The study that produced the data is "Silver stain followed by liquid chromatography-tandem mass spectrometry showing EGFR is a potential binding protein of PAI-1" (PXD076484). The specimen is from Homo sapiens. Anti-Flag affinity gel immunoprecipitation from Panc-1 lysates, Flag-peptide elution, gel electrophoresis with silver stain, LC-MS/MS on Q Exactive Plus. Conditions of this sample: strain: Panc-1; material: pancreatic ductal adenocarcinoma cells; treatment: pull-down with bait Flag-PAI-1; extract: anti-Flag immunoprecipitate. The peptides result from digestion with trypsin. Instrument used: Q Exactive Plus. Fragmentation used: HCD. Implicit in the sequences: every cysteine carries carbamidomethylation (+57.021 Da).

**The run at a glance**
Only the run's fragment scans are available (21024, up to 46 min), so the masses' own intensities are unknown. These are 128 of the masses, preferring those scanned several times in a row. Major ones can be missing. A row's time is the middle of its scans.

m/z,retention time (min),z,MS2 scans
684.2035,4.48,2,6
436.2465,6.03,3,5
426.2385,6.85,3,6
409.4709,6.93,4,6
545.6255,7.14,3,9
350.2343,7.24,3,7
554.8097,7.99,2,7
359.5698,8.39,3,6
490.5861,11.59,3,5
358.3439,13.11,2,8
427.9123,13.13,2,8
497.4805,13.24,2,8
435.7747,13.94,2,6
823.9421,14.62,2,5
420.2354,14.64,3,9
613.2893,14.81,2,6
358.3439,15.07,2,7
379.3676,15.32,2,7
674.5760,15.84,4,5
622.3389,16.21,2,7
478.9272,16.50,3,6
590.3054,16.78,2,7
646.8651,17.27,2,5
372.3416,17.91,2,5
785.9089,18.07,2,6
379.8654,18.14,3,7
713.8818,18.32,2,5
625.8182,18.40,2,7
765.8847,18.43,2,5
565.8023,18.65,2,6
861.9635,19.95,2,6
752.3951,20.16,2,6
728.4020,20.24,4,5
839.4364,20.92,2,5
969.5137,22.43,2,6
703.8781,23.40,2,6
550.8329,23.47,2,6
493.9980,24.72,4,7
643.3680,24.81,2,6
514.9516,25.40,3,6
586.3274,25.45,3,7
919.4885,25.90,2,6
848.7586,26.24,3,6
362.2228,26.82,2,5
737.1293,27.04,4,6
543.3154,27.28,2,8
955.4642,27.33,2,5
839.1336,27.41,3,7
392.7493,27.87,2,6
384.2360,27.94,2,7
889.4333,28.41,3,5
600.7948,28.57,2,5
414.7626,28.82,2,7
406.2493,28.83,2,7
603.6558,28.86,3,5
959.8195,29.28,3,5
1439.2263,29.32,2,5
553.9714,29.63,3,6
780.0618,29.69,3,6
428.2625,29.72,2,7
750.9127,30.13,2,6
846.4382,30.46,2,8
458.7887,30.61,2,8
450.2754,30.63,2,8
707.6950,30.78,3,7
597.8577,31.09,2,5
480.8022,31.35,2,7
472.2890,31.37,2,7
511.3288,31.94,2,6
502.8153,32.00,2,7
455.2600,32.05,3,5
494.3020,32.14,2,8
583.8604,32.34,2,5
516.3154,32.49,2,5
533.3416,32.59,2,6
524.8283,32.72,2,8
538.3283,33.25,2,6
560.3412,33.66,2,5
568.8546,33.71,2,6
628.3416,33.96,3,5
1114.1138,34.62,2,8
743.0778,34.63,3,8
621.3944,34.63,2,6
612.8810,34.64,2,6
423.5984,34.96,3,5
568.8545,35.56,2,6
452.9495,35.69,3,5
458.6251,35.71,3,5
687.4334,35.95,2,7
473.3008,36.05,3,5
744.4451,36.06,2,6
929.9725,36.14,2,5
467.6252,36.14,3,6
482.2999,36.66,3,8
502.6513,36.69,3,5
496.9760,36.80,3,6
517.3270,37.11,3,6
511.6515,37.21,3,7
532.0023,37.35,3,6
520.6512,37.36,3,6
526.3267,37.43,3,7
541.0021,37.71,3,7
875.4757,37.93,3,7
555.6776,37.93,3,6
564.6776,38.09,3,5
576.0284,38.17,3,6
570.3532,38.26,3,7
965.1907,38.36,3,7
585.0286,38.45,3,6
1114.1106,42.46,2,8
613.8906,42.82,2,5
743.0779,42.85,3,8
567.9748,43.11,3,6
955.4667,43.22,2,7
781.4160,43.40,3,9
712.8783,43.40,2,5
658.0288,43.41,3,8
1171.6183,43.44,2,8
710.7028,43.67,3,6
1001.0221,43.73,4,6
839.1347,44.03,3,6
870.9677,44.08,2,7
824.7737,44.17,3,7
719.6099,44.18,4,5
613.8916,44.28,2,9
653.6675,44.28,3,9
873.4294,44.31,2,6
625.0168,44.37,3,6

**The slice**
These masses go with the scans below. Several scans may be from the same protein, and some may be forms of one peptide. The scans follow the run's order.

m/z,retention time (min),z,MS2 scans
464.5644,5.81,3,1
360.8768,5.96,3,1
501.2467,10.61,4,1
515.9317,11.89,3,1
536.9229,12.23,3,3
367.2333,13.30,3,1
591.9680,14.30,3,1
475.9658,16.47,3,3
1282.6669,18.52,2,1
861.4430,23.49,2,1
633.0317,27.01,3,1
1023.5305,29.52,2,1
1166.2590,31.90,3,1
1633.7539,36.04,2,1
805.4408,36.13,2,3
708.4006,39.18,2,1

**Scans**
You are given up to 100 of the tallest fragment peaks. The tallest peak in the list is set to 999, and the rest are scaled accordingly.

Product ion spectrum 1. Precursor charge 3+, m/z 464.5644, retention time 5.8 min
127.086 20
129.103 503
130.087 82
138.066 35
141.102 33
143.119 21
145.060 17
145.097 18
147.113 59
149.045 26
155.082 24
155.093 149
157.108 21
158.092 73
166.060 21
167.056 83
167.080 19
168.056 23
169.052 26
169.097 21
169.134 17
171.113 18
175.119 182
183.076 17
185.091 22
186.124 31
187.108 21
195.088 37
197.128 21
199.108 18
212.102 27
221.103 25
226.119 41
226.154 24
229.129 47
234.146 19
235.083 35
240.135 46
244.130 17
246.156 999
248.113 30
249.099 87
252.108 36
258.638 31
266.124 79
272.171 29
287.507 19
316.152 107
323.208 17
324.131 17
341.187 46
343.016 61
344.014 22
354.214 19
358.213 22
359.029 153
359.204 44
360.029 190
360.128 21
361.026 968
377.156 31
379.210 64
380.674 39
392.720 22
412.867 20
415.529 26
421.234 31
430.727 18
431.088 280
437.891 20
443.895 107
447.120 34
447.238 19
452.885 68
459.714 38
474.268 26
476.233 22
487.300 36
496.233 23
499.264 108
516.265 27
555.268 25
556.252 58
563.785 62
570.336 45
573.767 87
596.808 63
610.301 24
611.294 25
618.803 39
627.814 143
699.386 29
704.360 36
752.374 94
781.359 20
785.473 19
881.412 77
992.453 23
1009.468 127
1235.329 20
Peak assignments:
y1 175.119
y2 246.156
y4 474.268
y6 704.360
y8^2 499.264
y9^2 563.785
y10^2 627.814
b2 266.124
b7^2 459.714
b9^2 573.767
y1-H2O 157.108
y1-NH3 158.092
y2-NH3 229.129
y9-NH3^2 555.268
y10-H2O^2 618.803
b2-H2O 248.113
b2-NH3 249.099
b3-H2O 377.156
Proposed peptide: HQEHRTEIDAR
Posterior probability: 99%
Other possibilities: none in contention
Protein: Spectrin alpha chain, non-erythrocytic 1 (SPTAN1, Q13813)

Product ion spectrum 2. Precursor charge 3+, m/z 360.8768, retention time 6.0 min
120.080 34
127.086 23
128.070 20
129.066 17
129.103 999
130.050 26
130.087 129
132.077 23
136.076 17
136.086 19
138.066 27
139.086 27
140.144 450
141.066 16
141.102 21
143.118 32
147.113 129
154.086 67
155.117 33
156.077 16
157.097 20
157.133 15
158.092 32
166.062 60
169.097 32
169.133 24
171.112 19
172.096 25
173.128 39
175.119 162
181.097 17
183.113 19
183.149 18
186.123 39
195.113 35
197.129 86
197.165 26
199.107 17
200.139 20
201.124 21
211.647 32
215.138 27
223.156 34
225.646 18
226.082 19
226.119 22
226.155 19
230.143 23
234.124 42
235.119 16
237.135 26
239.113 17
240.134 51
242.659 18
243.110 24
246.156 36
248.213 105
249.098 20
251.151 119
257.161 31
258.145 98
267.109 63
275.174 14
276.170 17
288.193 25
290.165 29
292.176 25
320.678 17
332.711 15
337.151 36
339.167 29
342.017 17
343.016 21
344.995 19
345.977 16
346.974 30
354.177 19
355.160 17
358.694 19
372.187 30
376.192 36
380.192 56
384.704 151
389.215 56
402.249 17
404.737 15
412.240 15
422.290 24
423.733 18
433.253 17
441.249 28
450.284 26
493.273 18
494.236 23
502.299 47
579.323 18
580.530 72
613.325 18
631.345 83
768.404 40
Peak assignments:
y1 147.113
y2 275.174
y3 389.215
y3^2 195.113
y4 502.299
y5 631.345
y6 768.404
y6^2 384.704
y7^2 441.249
b2 200.139
b4 450.284
b4^2 225.646
b5 579.323
b5^2 290.165
y1-H2O 129.103
y1-NH3 130.087
y2-H2O 257.161
y2-NH3 258.145
y3-NH3 372.187
y5-H2O 613.325
y6-NH3^2 376.192
b2-NH3 183.113
b4-NH3 433.253
a4 422.290
internal LHE 380.192
internal HELN 494.236
Proposed peptide: AKLHELNQK
Posterior probability: 99%
Other possibilities: none in contention
Protein: Spectrin alpha chain, non-erythrocytic 1 (SPTAN1, Q13813)

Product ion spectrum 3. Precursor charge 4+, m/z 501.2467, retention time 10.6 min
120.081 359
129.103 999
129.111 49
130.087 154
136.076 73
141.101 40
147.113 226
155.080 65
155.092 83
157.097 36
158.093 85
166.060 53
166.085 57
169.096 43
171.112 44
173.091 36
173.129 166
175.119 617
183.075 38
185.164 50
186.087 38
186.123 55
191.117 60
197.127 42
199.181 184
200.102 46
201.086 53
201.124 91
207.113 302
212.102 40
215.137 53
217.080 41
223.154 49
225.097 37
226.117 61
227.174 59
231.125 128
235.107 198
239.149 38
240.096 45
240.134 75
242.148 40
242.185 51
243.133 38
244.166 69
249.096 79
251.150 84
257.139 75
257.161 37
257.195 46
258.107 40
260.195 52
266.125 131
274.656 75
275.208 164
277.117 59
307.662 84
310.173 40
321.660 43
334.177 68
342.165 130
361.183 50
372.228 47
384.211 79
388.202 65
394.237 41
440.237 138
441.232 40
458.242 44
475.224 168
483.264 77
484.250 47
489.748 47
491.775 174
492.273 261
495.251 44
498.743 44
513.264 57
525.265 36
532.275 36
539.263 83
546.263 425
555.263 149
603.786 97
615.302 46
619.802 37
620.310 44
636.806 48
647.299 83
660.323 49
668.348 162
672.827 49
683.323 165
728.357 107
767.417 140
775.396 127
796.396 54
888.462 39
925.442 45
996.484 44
Peak assignments:
y1 175.119
y3 361.183
y4 475.224
y5 546.263
y6 683.323
y6^2 342.165
y7 796.396
y8 925.442
y9 996.484
y9^2 498.743
y11^2 636.806
b2 266.125
b9^2 539.263
b10^2 603.786
b11^2 660.323
y1-NH3 158.093
y9-H2O^2 489.748
b2-NH3 249.096
b4-H2O 513.264
b4-H2O^2 257.139
b5-NH3^2 321.660
imm. F 120.081
Proposed peptide: HQKHQAFEAELHANADR
Posterior probability: 99%
Other possibilities: none in contention
Protein: Spectrin alpha chain, non-erythrocytic 1 (SPTAN1, Q13813)

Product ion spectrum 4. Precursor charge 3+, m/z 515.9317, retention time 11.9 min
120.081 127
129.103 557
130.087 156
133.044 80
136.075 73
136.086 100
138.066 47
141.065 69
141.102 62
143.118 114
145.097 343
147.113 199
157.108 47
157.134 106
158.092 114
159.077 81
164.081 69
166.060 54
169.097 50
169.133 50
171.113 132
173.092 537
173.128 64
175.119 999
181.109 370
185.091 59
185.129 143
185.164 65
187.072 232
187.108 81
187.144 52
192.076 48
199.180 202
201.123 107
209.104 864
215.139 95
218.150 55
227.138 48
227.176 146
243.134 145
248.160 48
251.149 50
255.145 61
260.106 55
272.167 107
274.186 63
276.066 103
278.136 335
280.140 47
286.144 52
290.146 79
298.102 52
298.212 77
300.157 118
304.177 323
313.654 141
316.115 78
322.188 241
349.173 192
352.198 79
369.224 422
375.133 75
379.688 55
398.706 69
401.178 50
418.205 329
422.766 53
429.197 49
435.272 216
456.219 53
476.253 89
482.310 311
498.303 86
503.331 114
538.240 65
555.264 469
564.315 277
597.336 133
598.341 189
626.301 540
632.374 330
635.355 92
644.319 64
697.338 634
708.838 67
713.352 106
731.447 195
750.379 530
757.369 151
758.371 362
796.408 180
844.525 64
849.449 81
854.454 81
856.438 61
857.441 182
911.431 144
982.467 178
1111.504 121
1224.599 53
Peak assignments:
y1 175.119
y2 290.146
y3 418.205
y4 555.264
y4^2 278.136
y5 626.301
y5^2 313.654
y6 697.338
y6^2 349.173
y7 796.408
y7^2 398.706
y8 911.431
y8^2 456.219
y9 982.467
y10 1111.504
y11 1224.599
b2 209.104
b3 322.188
b4 435.272
b5 564.315
b6 635.355
b7 750.379
b8 849.449
y1-H2O 157.108
y1-NH3 158.092
y3-NH3 401.178
y4-NH3 538.240
b3-H2O 304.177
a2 181.109
internal VA-CO 143.118
internal AL-CO 157.134
internal AD-CO 159.077
internal VA 171.113
internal AL 185.129
internal AD 187.072
internal LL-CO 199.180
internal LE-CO 215.139
internal LL 227.176
internal LE 243.134
internal AAH 280.140
internal EAD-H2O 298.102
internal ALL 298.212
internal EAD 316.115
internal LEAD 429.197
Proposed peptide: HALLEADVAAHQDR
Posterior probability: 99%
Other possibilities: none in contention
Protein: Spectrin alpha chain, non-erythrocytic 1 (SPTAN1, Q13813)
Another precursor seems to contribute: TAVCDIPPR [z=2] - b2 173.092, y3 369.224, y4 482.310, y5 597.336, y6 757.369, y7 856.438

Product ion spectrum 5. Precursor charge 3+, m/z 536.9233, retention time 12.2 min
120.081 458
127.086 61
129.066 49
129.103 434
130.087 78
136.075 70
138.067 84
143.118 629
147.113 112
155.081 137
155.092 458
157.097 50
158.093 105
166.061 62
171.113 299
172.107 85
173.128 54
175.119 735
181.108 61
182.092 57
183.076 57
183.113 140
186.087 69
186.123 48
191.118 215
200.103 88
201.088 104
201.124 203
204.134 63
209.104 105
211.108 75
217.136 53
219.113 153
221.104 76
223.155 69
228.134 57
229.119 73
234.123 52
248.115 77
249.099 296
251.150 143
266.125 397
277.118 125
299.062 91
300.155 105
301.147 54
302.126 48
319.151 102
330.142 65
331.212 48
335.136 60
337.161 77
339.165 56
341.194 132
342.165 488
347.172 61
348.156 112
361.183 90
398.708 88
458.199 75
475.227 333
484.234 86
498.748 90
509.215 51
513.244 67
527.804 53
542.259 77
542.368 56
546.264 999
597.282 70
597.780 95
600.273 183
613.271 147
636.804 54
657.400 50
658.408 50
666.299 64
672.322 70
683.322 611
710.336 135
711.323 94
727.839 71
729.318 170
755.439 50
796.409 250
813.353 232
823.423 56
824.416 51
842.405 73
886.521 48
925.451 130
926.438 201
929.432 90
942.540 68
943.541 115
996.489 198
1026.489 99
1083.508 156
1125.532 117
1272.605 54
Compared with scan 3, the neutral mass is about 393.21 Da lighter. Recurring here: scan 3's y5, y6, y6^2, y7, y8, y9, y9^2 and y11^2.
Peak assignments:
y1 175.119
y3 361.183
y4 475.227
y5 546.264
y6 683.322
y6^2 342.165
y7 796.409
y7^2 398.708
y8 925.451
y9 996.489
y9^2 498.748
y10 1125.532
y11 1272.605
y11^2 636.804
y12^2 672.322
b2 266.125
b3 337.161
b4 484.234
b5 613.271
b7 813.353
b8 926.438
y1-NH3 158.093
y4-NH3 458.199
y13-NH3^2 727.839
b2-H2O 248.115
b2-NH3 249.099
b3-H2O 319.151
b6-H2O 666.299
internal QA-CO 172.107
internal HA-CO 181.108
internal EA-H2O 183.076
internal AN 186.087
internal AF-CO 191.118
internal QA 200.103
internal EA 201.088
internal HA 209.104
internal AF 219.113
internal LH-CO 223.155
internal LH 251.150
internal FE 277.118
internal QAF 347.172
internal AFE 348.156
imm. F 120.081
Proposed peptide: HQAFEAELHANADR
Posterior probability: 99%
Other possibilities: none in contention
Protein: Spectrin alpha chain, non-erythrocytic 1 (SPTAN1, Q13813)

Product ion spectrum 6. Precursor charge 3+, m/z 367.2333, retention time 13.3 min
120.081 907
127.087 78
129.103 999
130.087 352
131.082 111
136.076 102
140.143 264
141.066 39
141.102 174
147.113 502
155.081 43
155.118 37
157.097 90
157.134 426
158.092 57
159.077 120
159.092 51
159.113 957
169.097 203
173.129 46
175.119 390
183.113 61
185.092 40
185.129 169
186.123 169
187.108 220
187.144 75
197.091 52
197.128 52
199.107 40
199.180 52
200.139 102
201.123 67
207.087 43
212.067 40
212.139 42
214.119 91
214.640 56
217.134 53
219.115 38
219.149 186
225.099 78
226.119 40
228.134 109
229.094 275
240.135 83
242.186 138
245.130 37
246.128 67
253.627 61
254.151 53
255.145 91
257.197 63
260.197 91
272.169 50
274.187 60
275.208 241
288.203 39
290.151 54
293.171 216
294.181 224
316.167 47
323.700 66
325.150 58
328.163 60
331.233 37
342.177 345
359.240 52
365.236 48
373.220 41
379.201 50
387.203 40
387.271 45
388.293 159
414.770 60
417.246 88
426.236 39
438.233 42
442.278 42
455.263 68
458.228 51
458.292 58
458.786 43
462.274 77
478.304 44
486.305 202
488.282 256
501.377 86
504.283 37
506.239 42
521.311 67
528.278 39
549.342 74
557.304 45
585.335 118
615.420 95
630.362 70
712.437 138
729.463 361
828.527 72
Peak assignments:
y1 147.113
y2 275.208
y3 388.293
y4 501.377
y5 615.420
y6 729.463
y6^2 365.236
y7 828.527
y7^2 414.770
b2 185.129
y1-H2O 129.103
y1-NH3 130.087
y2-H2O 257.197
y6-NH3 712.437
b3-H2O 254.151
a2 157.134
internal VNN 328.163
internal NNL 342.177
internal NNLL 455.263
Proposed peptide: LASVNNLLKK
Posterior probability: 99%
Other possibilities: none in contention
Protein: Spectrin alpha chain, non-erythrocytic 1 (SPTAN1, Q13813)

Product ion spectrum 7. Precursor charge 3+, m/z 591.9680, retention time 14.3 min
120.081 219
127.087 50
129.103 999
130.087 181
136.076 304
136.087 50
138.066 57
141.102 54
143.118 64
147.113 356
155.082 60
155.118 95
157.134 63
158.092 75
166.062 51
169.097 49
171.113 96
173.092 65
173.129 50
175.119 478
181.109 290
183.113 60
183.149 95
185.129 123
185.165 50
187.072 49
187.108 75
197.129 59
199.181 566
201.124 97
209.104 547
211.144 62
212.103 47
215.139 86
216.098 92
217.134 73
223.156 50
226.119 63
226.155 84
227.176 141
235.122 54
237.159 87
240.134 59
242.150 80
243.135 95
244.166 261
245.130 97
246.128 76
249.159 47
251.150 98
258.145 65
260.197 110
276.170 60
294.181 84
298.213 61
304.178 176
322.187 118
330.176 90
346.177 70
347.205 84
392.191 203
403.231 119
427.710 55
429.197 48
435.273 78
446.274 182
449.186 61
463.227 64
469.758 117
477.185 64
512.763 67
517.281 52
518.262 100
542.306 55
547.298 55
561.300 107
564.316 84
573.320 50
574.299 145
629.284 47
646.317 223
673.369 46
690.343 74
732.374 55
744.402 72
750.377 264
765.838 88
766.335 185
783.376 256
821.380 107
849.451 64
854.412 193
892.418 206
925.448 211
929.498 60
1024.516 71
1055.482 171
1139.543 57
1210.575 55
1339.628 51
Against scan 4, this peptide measures about 228.11 Da heavier. Recurring here: that scan's b2, b3, b4, b5, b7 and b8. Shifted by that mass, divided by the ion's charge: scan 4's y1 to 403.231 (y3 here), y2 to 518.262 (y4 here), y3 to 646.317 (y5 here), y4 to 783.376 (y6 here), y4^2 to 392.191 (y6^2 here).
Peak assignments:
y3 403.231
y4 518.262
y5 646.317
y6 783.376
y6^2 392.191
y7 854.412
y7^2 427.710
y8 925.448
y8^2 463.227
y9 1024.516
y9^2 512.763
y10 1139.543
y11 1210.575
y12 1339.628
b2 209.104
b3 322.187
b4 435.273
b5 564.316
b7 750.377
b8 849.451
y5-NH3 629.284
b3-H2O 304.178
b7-H2O 732.374
a2 181.109
internal VAA 242.150
internal ALL 298.213
internal LEAD 429.197
Proposed peptide: HALLEADVAAHQDRID
Posterior probability: 99%
Other possibilities: none in contention
Protein: Spectrin alpha chain, non-erythrocytic 1 (SPTAN1, Q13813)

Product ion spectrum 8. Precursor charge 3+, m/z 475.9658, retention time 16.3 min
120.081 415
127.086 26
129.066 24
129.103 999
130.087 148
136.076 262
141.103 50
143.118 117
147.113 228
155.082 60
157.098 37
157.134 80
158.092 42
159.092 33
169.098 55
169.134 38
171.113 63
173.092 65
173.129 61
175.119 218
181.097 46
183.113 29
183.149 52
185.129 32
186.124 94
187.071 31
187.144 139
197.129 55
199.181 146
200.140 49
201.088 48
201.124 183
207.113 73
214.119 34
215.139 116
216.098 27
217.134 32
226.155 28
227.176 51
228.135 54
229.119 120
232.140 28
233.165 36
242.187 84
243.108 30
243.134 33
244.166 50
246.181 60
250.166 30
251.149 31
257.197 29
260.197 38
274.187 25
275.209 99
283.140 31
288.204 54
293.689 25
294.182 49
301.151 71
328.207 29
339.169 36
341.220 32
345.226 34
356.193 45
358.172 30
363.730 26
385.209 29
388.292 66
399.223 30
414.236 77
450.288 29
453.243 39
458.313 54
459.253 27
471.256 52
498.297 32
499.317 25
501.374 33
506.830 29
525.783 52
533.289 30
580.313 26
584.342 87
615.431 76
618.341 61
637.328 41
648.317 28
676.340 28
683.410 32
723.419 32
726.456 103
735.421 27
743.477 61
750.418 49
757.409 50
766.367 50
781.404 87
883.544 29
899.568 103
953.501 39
Peak assignments:
y1 147.113
y2 275.209
y3 388.292
y4 501.374
y6 743.477
y8 899.568
y8^2 450.288
y9^2 506.830
b2 186.124
b3 301.151
b4 414.236
b6 584.342
b7 683.410
y1-H2O 129.103
y1-NH3 130.087
y2-H2O 257.197
y6-NH3 726.456
y6-NH3^2 363.730
b2-NH3 169.098
b3-H2O 283.140
internal NLL 341.220
internal QNL 356.193
internal DLIG 399.223
Proposed peptide: GKDLIGVQNLLKK
Posterior probability: 99%
Other possibilities: none in contention
Protein: Spectrin alpha chain, non-erythrocytic 1 (SPTAN1, Q13813)

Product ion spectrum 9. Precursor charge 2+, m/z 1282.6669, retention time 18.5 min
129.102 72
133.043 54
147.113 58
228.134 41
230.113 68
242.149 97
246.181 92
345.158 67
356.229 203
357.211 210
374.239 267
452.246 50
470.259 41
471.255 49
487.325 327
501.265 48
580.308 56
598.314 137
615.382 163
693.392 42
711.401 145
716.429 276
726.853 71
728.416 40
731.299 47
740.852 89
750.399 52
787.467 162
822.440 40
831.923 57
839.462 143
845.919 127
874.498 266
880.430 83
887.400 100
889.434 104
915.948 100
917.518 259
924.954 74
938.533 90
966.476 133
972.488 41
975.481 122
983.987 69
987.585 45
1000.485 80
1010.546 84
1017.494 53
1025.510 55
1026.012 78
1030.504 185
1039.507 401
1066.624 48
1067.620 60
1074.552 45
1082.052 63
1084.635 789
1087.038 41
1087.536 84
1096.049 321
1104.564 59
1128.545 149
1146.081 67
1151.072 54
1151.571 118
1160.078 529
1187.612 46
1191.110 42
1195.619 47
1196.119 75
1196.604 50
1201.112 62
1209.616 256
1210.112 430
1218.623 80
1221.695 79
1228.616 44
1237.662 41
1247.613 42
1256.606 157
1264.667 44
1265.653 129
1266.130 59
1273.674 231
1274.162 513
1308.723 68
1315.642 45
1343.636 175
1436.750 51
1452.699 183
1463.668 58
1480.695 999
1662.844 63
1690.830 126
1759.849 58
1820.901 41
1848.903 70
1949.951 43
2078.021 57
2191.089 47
Peak assignments:
y1 147.113
y2 246.181
y3 374.239
y4 487.325
y5 615.382
y6 716.429
y7 787.467
y8 874.498
y9 987.585
y10 1084.635
y11 1221.695
y12 1308.723
y15^2 839.462
y16^2 917.518
y18^2 1010.546
b3 345.158
b7 731.299
b8 887.400
b9 1000.485
b10 1128.545
b11 1256.606
b12 1343.636
b13 1480.695
b13^2 740.852
b15 1690.830
b15^2 845.919
b16^2 889.434
b17 1848.903
b17^2 924.954
b18 1949.951
b18^2 975.481
b19 2078.021
b19^2 1039.507
b20 2191.089
b20^2 1096.049
b21^2 1160.078
b22^2 1209.616
y1-H2O 129.102
y3-H2O 356.229
y3-NH3 357.211
y10-H2O 1066.624
b13-NH3 1463.668
b16-H2O 1759.849
b16-H2O^2 880.430
b17-H2O^2 915.948
b18-H2O^2 966.476
b19-H2O^2 1030.504
b20-H2O^2 1087.038
b20-NH3^2 1087.536
b21-H2O^2 1151.072
b21-NH3^2 1151.571
a9 972.488
a11 1228.616
a12 1315.642
a13 1452.699
a15 1662.844
a17 1820.901
p-NH3^2 1274.162
internal QV 228.134
internal TQ 230.113
internal LQ 242.149
internal PLSAT 470.259
internal TQIQ 471.255
imm. C(cam) 133.043
y10-H2O M+1 1067.620
b22^2 M+1 1210.112
Proposed peptide: ALCAEADRLQQSHPLSATQIQVK
Posterior probability: 99%
Other possibilities: none in contention
Protein: Spectrin alpha chain, non-erythrocytic 1 (SPTAN1, Q13813)

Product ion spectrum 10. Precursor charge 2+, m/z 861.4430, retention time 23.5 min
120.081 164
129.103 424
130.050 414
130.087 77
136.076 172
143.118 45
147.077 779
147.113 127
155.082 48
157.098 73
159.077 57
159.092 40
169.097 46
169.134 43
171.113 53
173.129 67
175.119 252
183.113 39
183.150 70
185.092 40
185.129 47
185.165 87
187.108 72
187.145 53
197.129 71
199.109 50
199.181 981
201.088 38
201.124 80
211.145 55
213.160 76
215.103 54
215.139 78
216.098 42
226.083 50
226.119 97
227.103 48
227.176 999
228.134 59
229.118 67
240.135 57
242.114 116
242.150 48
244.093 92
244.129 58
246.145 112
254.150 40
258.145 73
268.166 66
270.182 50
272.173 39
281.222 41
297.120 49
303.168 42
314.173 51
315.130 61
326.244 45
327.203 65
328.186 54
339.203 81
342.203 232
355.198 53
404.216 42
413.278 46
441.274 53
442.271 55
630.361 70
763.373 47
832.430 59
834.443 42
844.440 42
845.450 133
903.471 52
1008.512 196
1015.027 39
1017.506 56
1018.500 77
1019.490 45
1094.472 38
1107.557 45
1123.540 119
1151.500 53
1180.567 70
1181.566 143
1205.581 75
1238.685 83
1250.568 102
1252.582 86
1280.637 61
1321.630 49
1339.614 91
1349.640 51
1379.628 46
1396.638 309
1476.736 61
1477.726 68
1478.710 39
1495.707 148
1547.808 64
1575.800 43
Peak assignments:
y1 147.077
y2 246.145
y3 303.168
y4 404.216
y8 845.450
y9 1008.512
y10 1123.540
y11 1252.582
y12 1339.614
y13 1396.638
y14 1495.707
b2 227.176
b3 326.244
b11 1205.581
b14 1476.736
b15 1575.800
y1-NH3 130.050
y2-H2O 228.134
y2-NH3 229.118
a2 199.181
a15 1547.808
internal VG-CO 129.103
internal VG 157.098
internal TG 159.077
internal LV-CO 185.165
internal LT-CO 187.145
internal LT-H2O 197.129
internal LV 213.160
internal LT 215.139
internal VGS-H2O 226.119
internal TGV-H2O 240.135
internal VGS 244.129
internal TGV 258.145
internal LVG 270.182
imm. Y 136.076
Proposed peptide: LLVGSEDYGRDLTGVQ
Posterior probability: 99%
Other possibilities: none in contention
Protein: Spectrin alpha chain, non-erythrocytic 1 (SPTAN1, Q13813)

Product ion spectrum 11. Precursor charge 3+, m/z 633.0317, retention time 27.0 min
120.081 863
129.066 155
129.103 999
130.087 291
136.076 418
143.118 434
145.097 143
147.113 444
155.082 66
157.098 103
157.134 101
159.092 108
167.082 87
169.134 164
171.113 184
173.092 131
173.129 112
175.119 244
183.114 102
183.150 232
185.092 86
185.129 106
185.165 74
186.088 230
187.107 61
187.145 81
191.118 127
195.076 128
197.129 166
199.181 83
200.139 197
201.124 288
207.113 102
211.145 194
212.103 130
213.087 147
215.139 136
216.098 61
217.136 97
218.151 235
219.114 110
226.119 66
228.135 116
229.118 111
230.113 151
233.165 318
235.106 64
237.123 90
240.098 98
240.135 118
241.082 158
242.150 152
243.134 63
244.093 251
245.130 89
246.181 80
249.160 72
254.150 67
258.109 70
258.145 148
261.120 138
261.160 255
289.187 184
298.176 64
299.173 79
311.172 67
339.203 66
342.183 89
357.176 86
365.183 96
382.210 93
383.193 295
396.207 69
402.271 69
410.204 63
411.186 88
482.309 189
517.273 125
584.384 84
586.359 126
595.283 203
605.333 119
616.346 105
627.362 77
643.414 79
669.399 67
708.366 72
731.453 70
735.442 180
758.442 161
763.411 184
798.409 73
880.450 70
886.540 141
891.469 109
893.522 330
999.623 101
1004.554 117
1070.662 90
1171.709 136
Peak assignments:
y1 147.113
y2 218.151
y3 289.187
y3^2 145.097
y4 402.271
y6 643.414
y7 758.442
y8 886.540
y9 999.623
y10 1070.662
y11 1171.709
y11^2 586.359
y14^2 735.442
b2 258.109
y1-H2O 129.103
y1-NH3 130.087
y2-H2O 200.139
y2-NH3 201.124
b2-H2O 240.098
b2-NH3 241.082
b4-H2O 410.204
b4-NH3 411.186
b6-H2O 595.283
b7-H2O 708.366
b9-H2O 880.450
a2 230.113
p-NH3^3 627.362
internal GIA 242.150
internal IAN 299.173
internal DQL 357.176
Proposed peptide: QEGIANITALKDQLLAAK
Posterior probability: 99%
Other possibilities: none in contention
Protein: Spectrin alpha chain, non-erythrocytic 1 (SPTAN1, Q13813)

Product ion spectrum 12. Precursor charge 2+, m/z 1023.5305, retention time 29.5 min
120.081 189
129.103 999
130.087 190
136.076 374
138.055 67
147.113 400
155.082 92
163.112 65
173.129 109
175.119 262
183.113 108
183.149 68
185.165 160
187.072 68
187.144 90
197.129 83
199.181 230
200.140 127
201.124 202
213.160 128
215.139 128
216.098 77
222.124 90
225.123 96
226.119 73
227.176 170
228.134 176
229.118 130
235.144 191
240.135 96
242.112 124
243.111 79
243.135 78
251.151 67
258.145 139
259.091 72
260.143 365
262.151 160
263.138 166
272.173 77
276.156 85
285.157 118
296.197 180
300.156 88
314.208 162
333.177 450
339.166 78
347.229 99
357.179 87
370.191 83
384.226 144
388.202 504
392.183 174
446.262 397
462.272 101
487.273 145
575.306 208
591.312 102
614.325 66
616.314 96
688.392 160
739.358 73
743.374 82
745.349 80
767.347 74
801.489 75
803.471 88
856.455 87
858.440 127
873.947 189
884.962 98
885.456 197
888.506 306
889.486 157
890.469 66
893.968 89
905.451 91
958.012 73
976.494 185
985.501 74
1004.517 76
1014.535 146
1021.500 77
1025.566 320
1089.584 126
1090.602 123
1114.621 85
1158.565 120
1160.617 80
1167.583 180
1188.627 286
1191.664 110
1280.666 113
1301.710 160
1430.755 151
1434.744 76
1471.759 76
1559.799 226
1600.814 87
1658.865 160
Peak assignments:
y1 147.113
y2 276.156
y3 333.177
y4 446.262
y5 575.306
y6 688.392
y8 888.506
y9 1025.566
y10 1188.627
y11 1301.710
y12 1430.755
y13 1559.799
y14 1658.865
y15^2 893.968
y16^2 958.012
b2 260.143
b3 388.202
b4 487.273
b5 616.314
b6 745.349
b7 858.440
b8 1021.500
b9 1158.565
b12 1471.759
b13 1600.814
y1-H2O 129.103
y1-NH3 130.087
y2-H2O 258.145
y15-H2O^2 884.962
y15-NH3^2 885.456
b3-H2O 370.191
p-H2O^2 1014.535
internal SL-CO 173.129
internal SL-H2O 183.113
internal GE 187.072
internal LL-CO 199.181
internal QV-CO 200.140
internal SL 201.124
internal EL-CO 215.139
internal EL-H2O 225.123
internal LL 227.176
internal QV 228.134
internal VE 229.118
internal EL 243.135
internal EE 259.091
internal SLL-H2O 296.197
internal ELG 300.156
internal SLL 314.208
internal QVE-H2O 339.166
internal QVE 357.179
imm. Y 136.076
Proposed peptide: MKQVEELYHSLLELGEK
Posterior probability: 99%
Other possibilities: none in contention
Protein: Spectrin alpha chain, non-erythrocytic 1 (SPTAN1, Q13813)

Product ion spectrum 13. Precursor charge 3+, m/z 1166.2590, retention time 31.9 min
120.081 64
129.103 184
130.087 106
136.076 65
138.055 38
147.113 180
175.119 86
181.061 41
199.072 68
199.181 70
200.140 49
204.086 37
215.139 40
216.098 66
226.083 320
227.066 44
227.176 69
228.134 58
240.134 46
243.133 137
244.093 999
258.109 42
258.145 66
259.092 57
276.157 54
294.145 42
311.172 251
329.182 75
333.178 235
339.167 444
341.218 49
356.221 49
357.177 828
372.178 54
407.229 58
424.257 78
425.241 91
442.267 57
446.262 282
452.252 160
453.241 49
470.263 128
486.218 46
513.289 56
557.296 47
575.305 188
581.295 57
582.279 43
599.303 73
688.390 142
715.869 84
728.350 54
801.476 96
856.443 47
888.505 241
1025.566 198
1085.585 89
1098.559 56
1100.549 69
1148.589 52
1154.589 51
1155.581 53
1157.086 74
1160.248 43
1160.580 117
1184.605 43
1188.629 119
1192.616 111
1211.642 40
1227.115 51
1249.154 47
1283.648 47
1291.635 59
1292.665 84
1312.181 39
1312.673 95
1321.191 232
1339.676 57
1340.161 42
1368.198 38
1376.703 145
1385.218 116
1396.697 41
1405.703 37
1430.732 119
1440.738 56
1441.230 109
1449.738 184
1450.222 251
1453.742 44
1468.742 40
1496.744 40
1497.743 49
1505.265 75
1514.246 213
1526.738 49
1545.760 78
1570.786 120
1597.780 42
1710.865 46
Peak assignments:
y1 147.113
y2 276.157
y3 333.178
y4 446.262
y5 575.305
y6 688.390
y7 801.476
y8 888.505
y9 1025.566
y9^2 513.289
y10 1188.629
y12 1430.732
y12^2 715.869
y13 1545.760
y18^2 1100.549
y19^2 1157.086
y20^2 1192.616
y21^2 1249.154
y22^2 1292.665
y23^2 1321.191
y24^2 1385.218
y25^2 1449.738
y26^2 1514.246
y27^2 1570.786
b2 244.093
b3 357.177
b4 470.263
b5 599.303
b6 728.350
b15 1710.865
y1-H2O 129.103
y1-NH3 130.087
y2-H2O 258.145
y5-H2O 557.296
y19-NH3^2 1148.589
y23-H2O^2 1312.181
y23-NH3^2 1312.673
y24-NH3^2 1376.703
y25-H2O^2 1440.738
y25-NH3^2 1441.230
y26-H2O^2 1505.265
b2-H2O 226.083
b2-NH3 227.066
b3-H2O 339.167
b4-H2O 452.252
b4-NH3 453.241
b5-H2O 581.295
b5-NH3 582.279
a2 216.098
a3 329.182
a4 442.267
p-H2O^3 1160.248
p-NH3^3 1160.580
internal LL-CO 199.181
internal NL-CO 200.140
internal LE-CO 215.139
internal LL 227.176
internal NL 228.134
internal LE 243.133
internal EQ 258.109
internal EE 259.092
internal NLL 341.218
internal LLE 356.221
internal LEE 372.178
internal EQID 486.218
imm. Y 136.076
Proposed peptide: ENLLEEQGSIALRQEQIDNQYHSLLELGEK
Posterior probability: 99%
Other possibilities: none in contention
Protein: a variant or close relative of Spectrin alpha chain, non-erythrocytic 1 (SPTAN1, Q13813)

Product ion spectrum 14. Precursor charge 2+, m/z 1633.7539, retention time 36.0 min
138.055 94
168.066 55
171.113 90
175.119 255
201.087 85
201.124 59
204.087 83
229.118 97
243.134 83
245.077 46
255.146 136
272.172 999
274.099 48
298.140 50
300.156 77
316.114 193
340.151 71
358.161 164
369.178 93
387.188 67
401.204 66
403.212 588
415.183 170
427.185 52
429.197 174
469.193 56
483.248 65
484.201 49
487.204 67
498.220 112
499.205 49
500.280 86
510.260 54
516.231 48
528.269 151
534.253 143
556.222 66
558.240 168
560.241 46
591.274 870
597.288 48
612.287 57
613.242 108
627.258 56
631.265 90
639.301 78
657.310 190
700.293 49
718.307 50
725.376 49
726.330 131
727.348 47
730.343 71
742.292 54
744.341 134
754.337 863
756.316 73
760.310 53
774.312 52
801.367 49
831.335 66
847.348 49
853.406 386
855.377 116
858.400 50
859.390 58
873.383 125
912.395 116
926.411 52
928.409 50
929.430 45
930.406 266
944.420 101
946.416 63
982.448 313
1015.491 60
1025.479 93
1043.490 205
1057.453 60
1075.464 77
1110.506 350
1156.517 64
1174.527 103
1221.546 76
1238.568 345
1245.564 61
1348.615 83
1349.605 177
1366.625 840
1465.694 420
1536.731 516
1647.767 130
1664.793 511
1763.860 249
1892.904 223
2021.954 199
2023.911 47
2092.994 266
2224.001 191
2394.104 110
Peak assignments:
y1 175.119
y2 272.172
y3 403.212
y4 534.253
y5 591.274
y6 754.337
y7 853.406
y8 982.448
y9 1110.506
y10 1238.568
y11 1366.625
y12 1465.694
y13 1536.731
y14 1664.793
y15 1763.860
y16 1892.904
y17 2021.954
y18 2092.994
b2 171.113
b3 300.156
b4 415.183
b5 528.269
b6 657.310
b7 744.341
b8 873.383
b9 930.406
b10 1043.490
b11 1174.527
b12 1245.564
y2-NH3 255.146
y10-NH3 1221.546
y11-H2O 1348.615
y11-NH3 1349.605
y14-NH3 1647.767
b5-H2O 510.260
b6-H2O 639.301
b7-H2O 726.330
b8-H2O 855.377
b9-H2O 912.395
b10-H2O 1025.479
b11-H2O 1156.517
a4 387.188
a10 1015.491
internal AE 201.087
internal DL-CO 201.124
internal DL 229.118
internal LE 243.134
internal ED 245.077
internal AED 316.114
internal EDL-H2O 340.151
internal EDL 358.161
internal AEDL 429.197
internal EDLE 487.204
Proposed peptide: VAEDLESEGLMAEEVQAVQQQEVYGMMPR
Posterior probability: 99%
Other possibilities: none in contention
Protein: Spectrin alpha chain, non-erythrocytic 1 (SPTAN1, Q13813)

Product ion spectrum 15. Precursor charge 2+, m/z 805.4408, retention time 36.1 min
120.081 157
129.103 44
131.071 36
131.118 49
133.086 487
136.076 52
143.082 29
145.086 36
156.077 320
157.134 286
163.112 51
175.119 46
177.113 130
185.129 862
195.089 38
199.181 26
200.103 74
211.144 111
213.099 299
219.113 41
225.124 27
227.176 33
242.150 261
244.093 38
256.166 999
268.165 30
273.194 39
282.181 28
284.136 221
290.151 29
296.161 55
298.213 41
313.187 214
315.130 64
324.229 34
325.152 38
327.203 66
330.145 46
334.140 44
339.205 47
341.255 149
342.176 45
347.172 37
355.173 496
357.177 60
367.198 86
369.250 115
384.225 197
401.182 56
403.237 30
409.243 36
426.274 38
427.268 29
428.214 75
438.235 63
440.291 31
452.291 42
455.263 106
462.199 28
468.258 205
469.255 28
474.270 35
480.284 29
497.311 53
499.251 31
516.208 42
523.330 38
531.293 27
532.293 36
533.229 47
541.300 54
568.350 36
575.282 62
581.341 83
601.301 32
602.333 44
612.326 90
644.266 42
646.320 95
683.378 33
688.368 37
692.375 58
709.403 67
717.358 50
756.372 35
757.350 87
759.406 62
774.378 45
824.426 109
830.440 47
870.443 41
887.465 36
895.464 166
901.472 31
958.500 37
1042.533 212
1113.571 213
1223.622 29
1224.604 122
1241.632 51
Peak assignments:
y1 156.077
y2 213.099
y3 284.136
y4 355.173
y5 468.258
y6 581.341
y7 709.403
y8 824.426
y9 895.464
y10 1042.533
y11 1113.571
y12 1241.632
b2 185.129
b3 256.166
b4 369.250
b5 497.311
b6 568.350
b9 901.472
y2-H2O 195.089
y7-NH3 692.375
y12-H2O 1223.622
y12-NH3 1224.604
b5-NH3 480.284
a2 157.134
a4 341.255
internal AA 143.082
internal LI-CO 199.181
internal QA 200.103
internal AF 219.113
internal LI 227.176
internal LQ 242.150
internal DQ 244.093
internal AFA 290.151
internal LIA 298.213
internal ALQ 313.187
internal ADQ 315.130
internal FAD 334.140
internal QAF 347.172
internal DQL 357.177
internal AALQ 384.225
internal QLIA 426.274
internal ADQL 428.214
internal FADQ 462.199
imm. F 120.081
Proposed peptide: IAALQAFADQLIAAGH
Posterior probability: 99%
Other possibilities: none in contention
Protein: Spectrin alpha chain, non-erythrocytic 1 (SPTAN1, Q13813)

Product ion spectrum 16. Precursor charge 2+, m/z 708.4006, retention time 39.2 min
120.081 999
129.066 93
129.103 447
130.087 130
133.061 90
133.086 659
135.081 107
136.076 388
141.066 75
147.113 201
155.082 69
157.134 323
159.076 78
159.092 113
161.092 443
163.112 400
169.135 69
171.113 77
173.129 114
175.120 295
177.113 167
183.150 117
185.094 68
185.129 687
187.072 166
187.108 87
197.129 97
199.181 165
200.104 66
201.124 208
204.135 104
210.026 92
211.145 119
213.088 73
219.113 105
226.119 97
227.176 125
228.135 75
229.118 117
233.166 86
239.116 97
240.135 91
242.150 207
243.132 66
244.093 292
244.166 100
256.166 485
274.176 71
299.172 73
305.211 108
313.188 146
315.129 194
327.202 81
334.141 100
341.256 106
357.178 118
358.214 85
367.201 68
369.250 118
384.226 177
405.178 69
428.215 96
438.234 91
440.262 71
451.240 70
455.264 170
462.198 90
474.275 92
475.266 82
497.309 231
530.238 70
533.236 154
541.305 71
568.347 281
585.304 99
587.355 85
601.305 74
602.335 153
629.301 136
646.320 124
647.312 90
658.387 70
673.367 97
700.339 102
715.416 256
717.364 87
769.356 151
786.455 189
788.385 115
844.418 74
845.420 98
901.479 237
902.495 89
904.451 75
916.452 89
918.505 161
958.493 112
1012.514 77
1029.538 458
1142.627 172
Compared with scan 15, this peptide measures about 194.08 Da lighter. Shared peaks include that scan's b2, b3, b4, b5, b6 and b9. Moved by the same mass: scan 15's y4 to 161.092 (y2 here), y5 to 274.176 (y3 here).
Peak assignments:
y2 161.092
y3 274.176
b2 185.129
b3 256.166
b4 369.250
b5 497.309
b6 568.347
b7 715.416
b8 786.455
b9 901.479
b10 1029.538
b11 1142.627
b10-NH3 1012.514
a2 157.134
a4 341.256
internal ALQ 313.188
internal ADQ 315.129
internal FAD 334.141
internal DQL 357.178
internal AALQ 384.226
internal AFAD 405.178
internal ADQL 428.215
internal FADQ 462.198
imm. F 120.081
Proposed peptide: IAALQAFADQLIAA
Posterior probability: 99%
Other possibilities: none in contention
Protein: Spectrin alpha chain, non-erythrocytic 1 (SPTAN1, Q13813)

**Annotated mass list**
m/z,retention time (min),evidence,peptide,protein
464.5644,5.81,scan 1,HQEHRTEIDAR,SPTAN1
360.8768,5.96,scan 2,AKLHELNQK,SPTAN1
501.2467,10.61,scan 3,HQKHQAFEAELHANADR,SPTAN1
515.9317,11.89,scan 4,HALLEADVAAHQDR,SPTAN1
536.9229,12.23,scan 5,HQAFEAELHANADR,SPTAN1
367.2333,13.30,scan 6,LASVNNLLKK,SPTAN1
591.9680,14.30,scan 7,HALLEADVAAHQDRID,SPTAN1
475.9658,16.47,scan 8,GKDLIGVQNLLKK,SPTAN1
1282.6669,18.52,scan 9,ALCAEADRLQQSHPLSATQIQVK,SPTAN1
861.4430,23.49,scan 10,LLVGSEDYGRDLTGVQ,SPTAN1
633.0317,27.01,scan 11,QEGIANITALKDQLLAAK,SPTAN1
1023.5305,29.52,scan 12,MKQVEELYHSLLELGEK,SPTAN1
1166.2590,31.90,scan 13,ENLLEEQGSIALRQEQIDNQYHSLLELGEK,a variant or close relative of SPTAN1
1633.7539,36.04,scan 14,VAEDLESEGLMAEEVQAVQQQEVYGMMPR,SPTAN1
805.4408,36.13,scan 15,IAALQAFADQLIAAGH,SPTAN1
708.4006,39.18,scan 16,IAALQAFADQLIAA,SPTAN1

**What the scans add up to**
- Scans 1, 2, 3, 4, 5, 6, 7, 8, 9, 10, 11, 12, 13, 14, 15 and 16: 16 peptides of Spectrin alpha chain, non-erythrocytic 1 (SPTAN1, Q13813) or of its close relatives.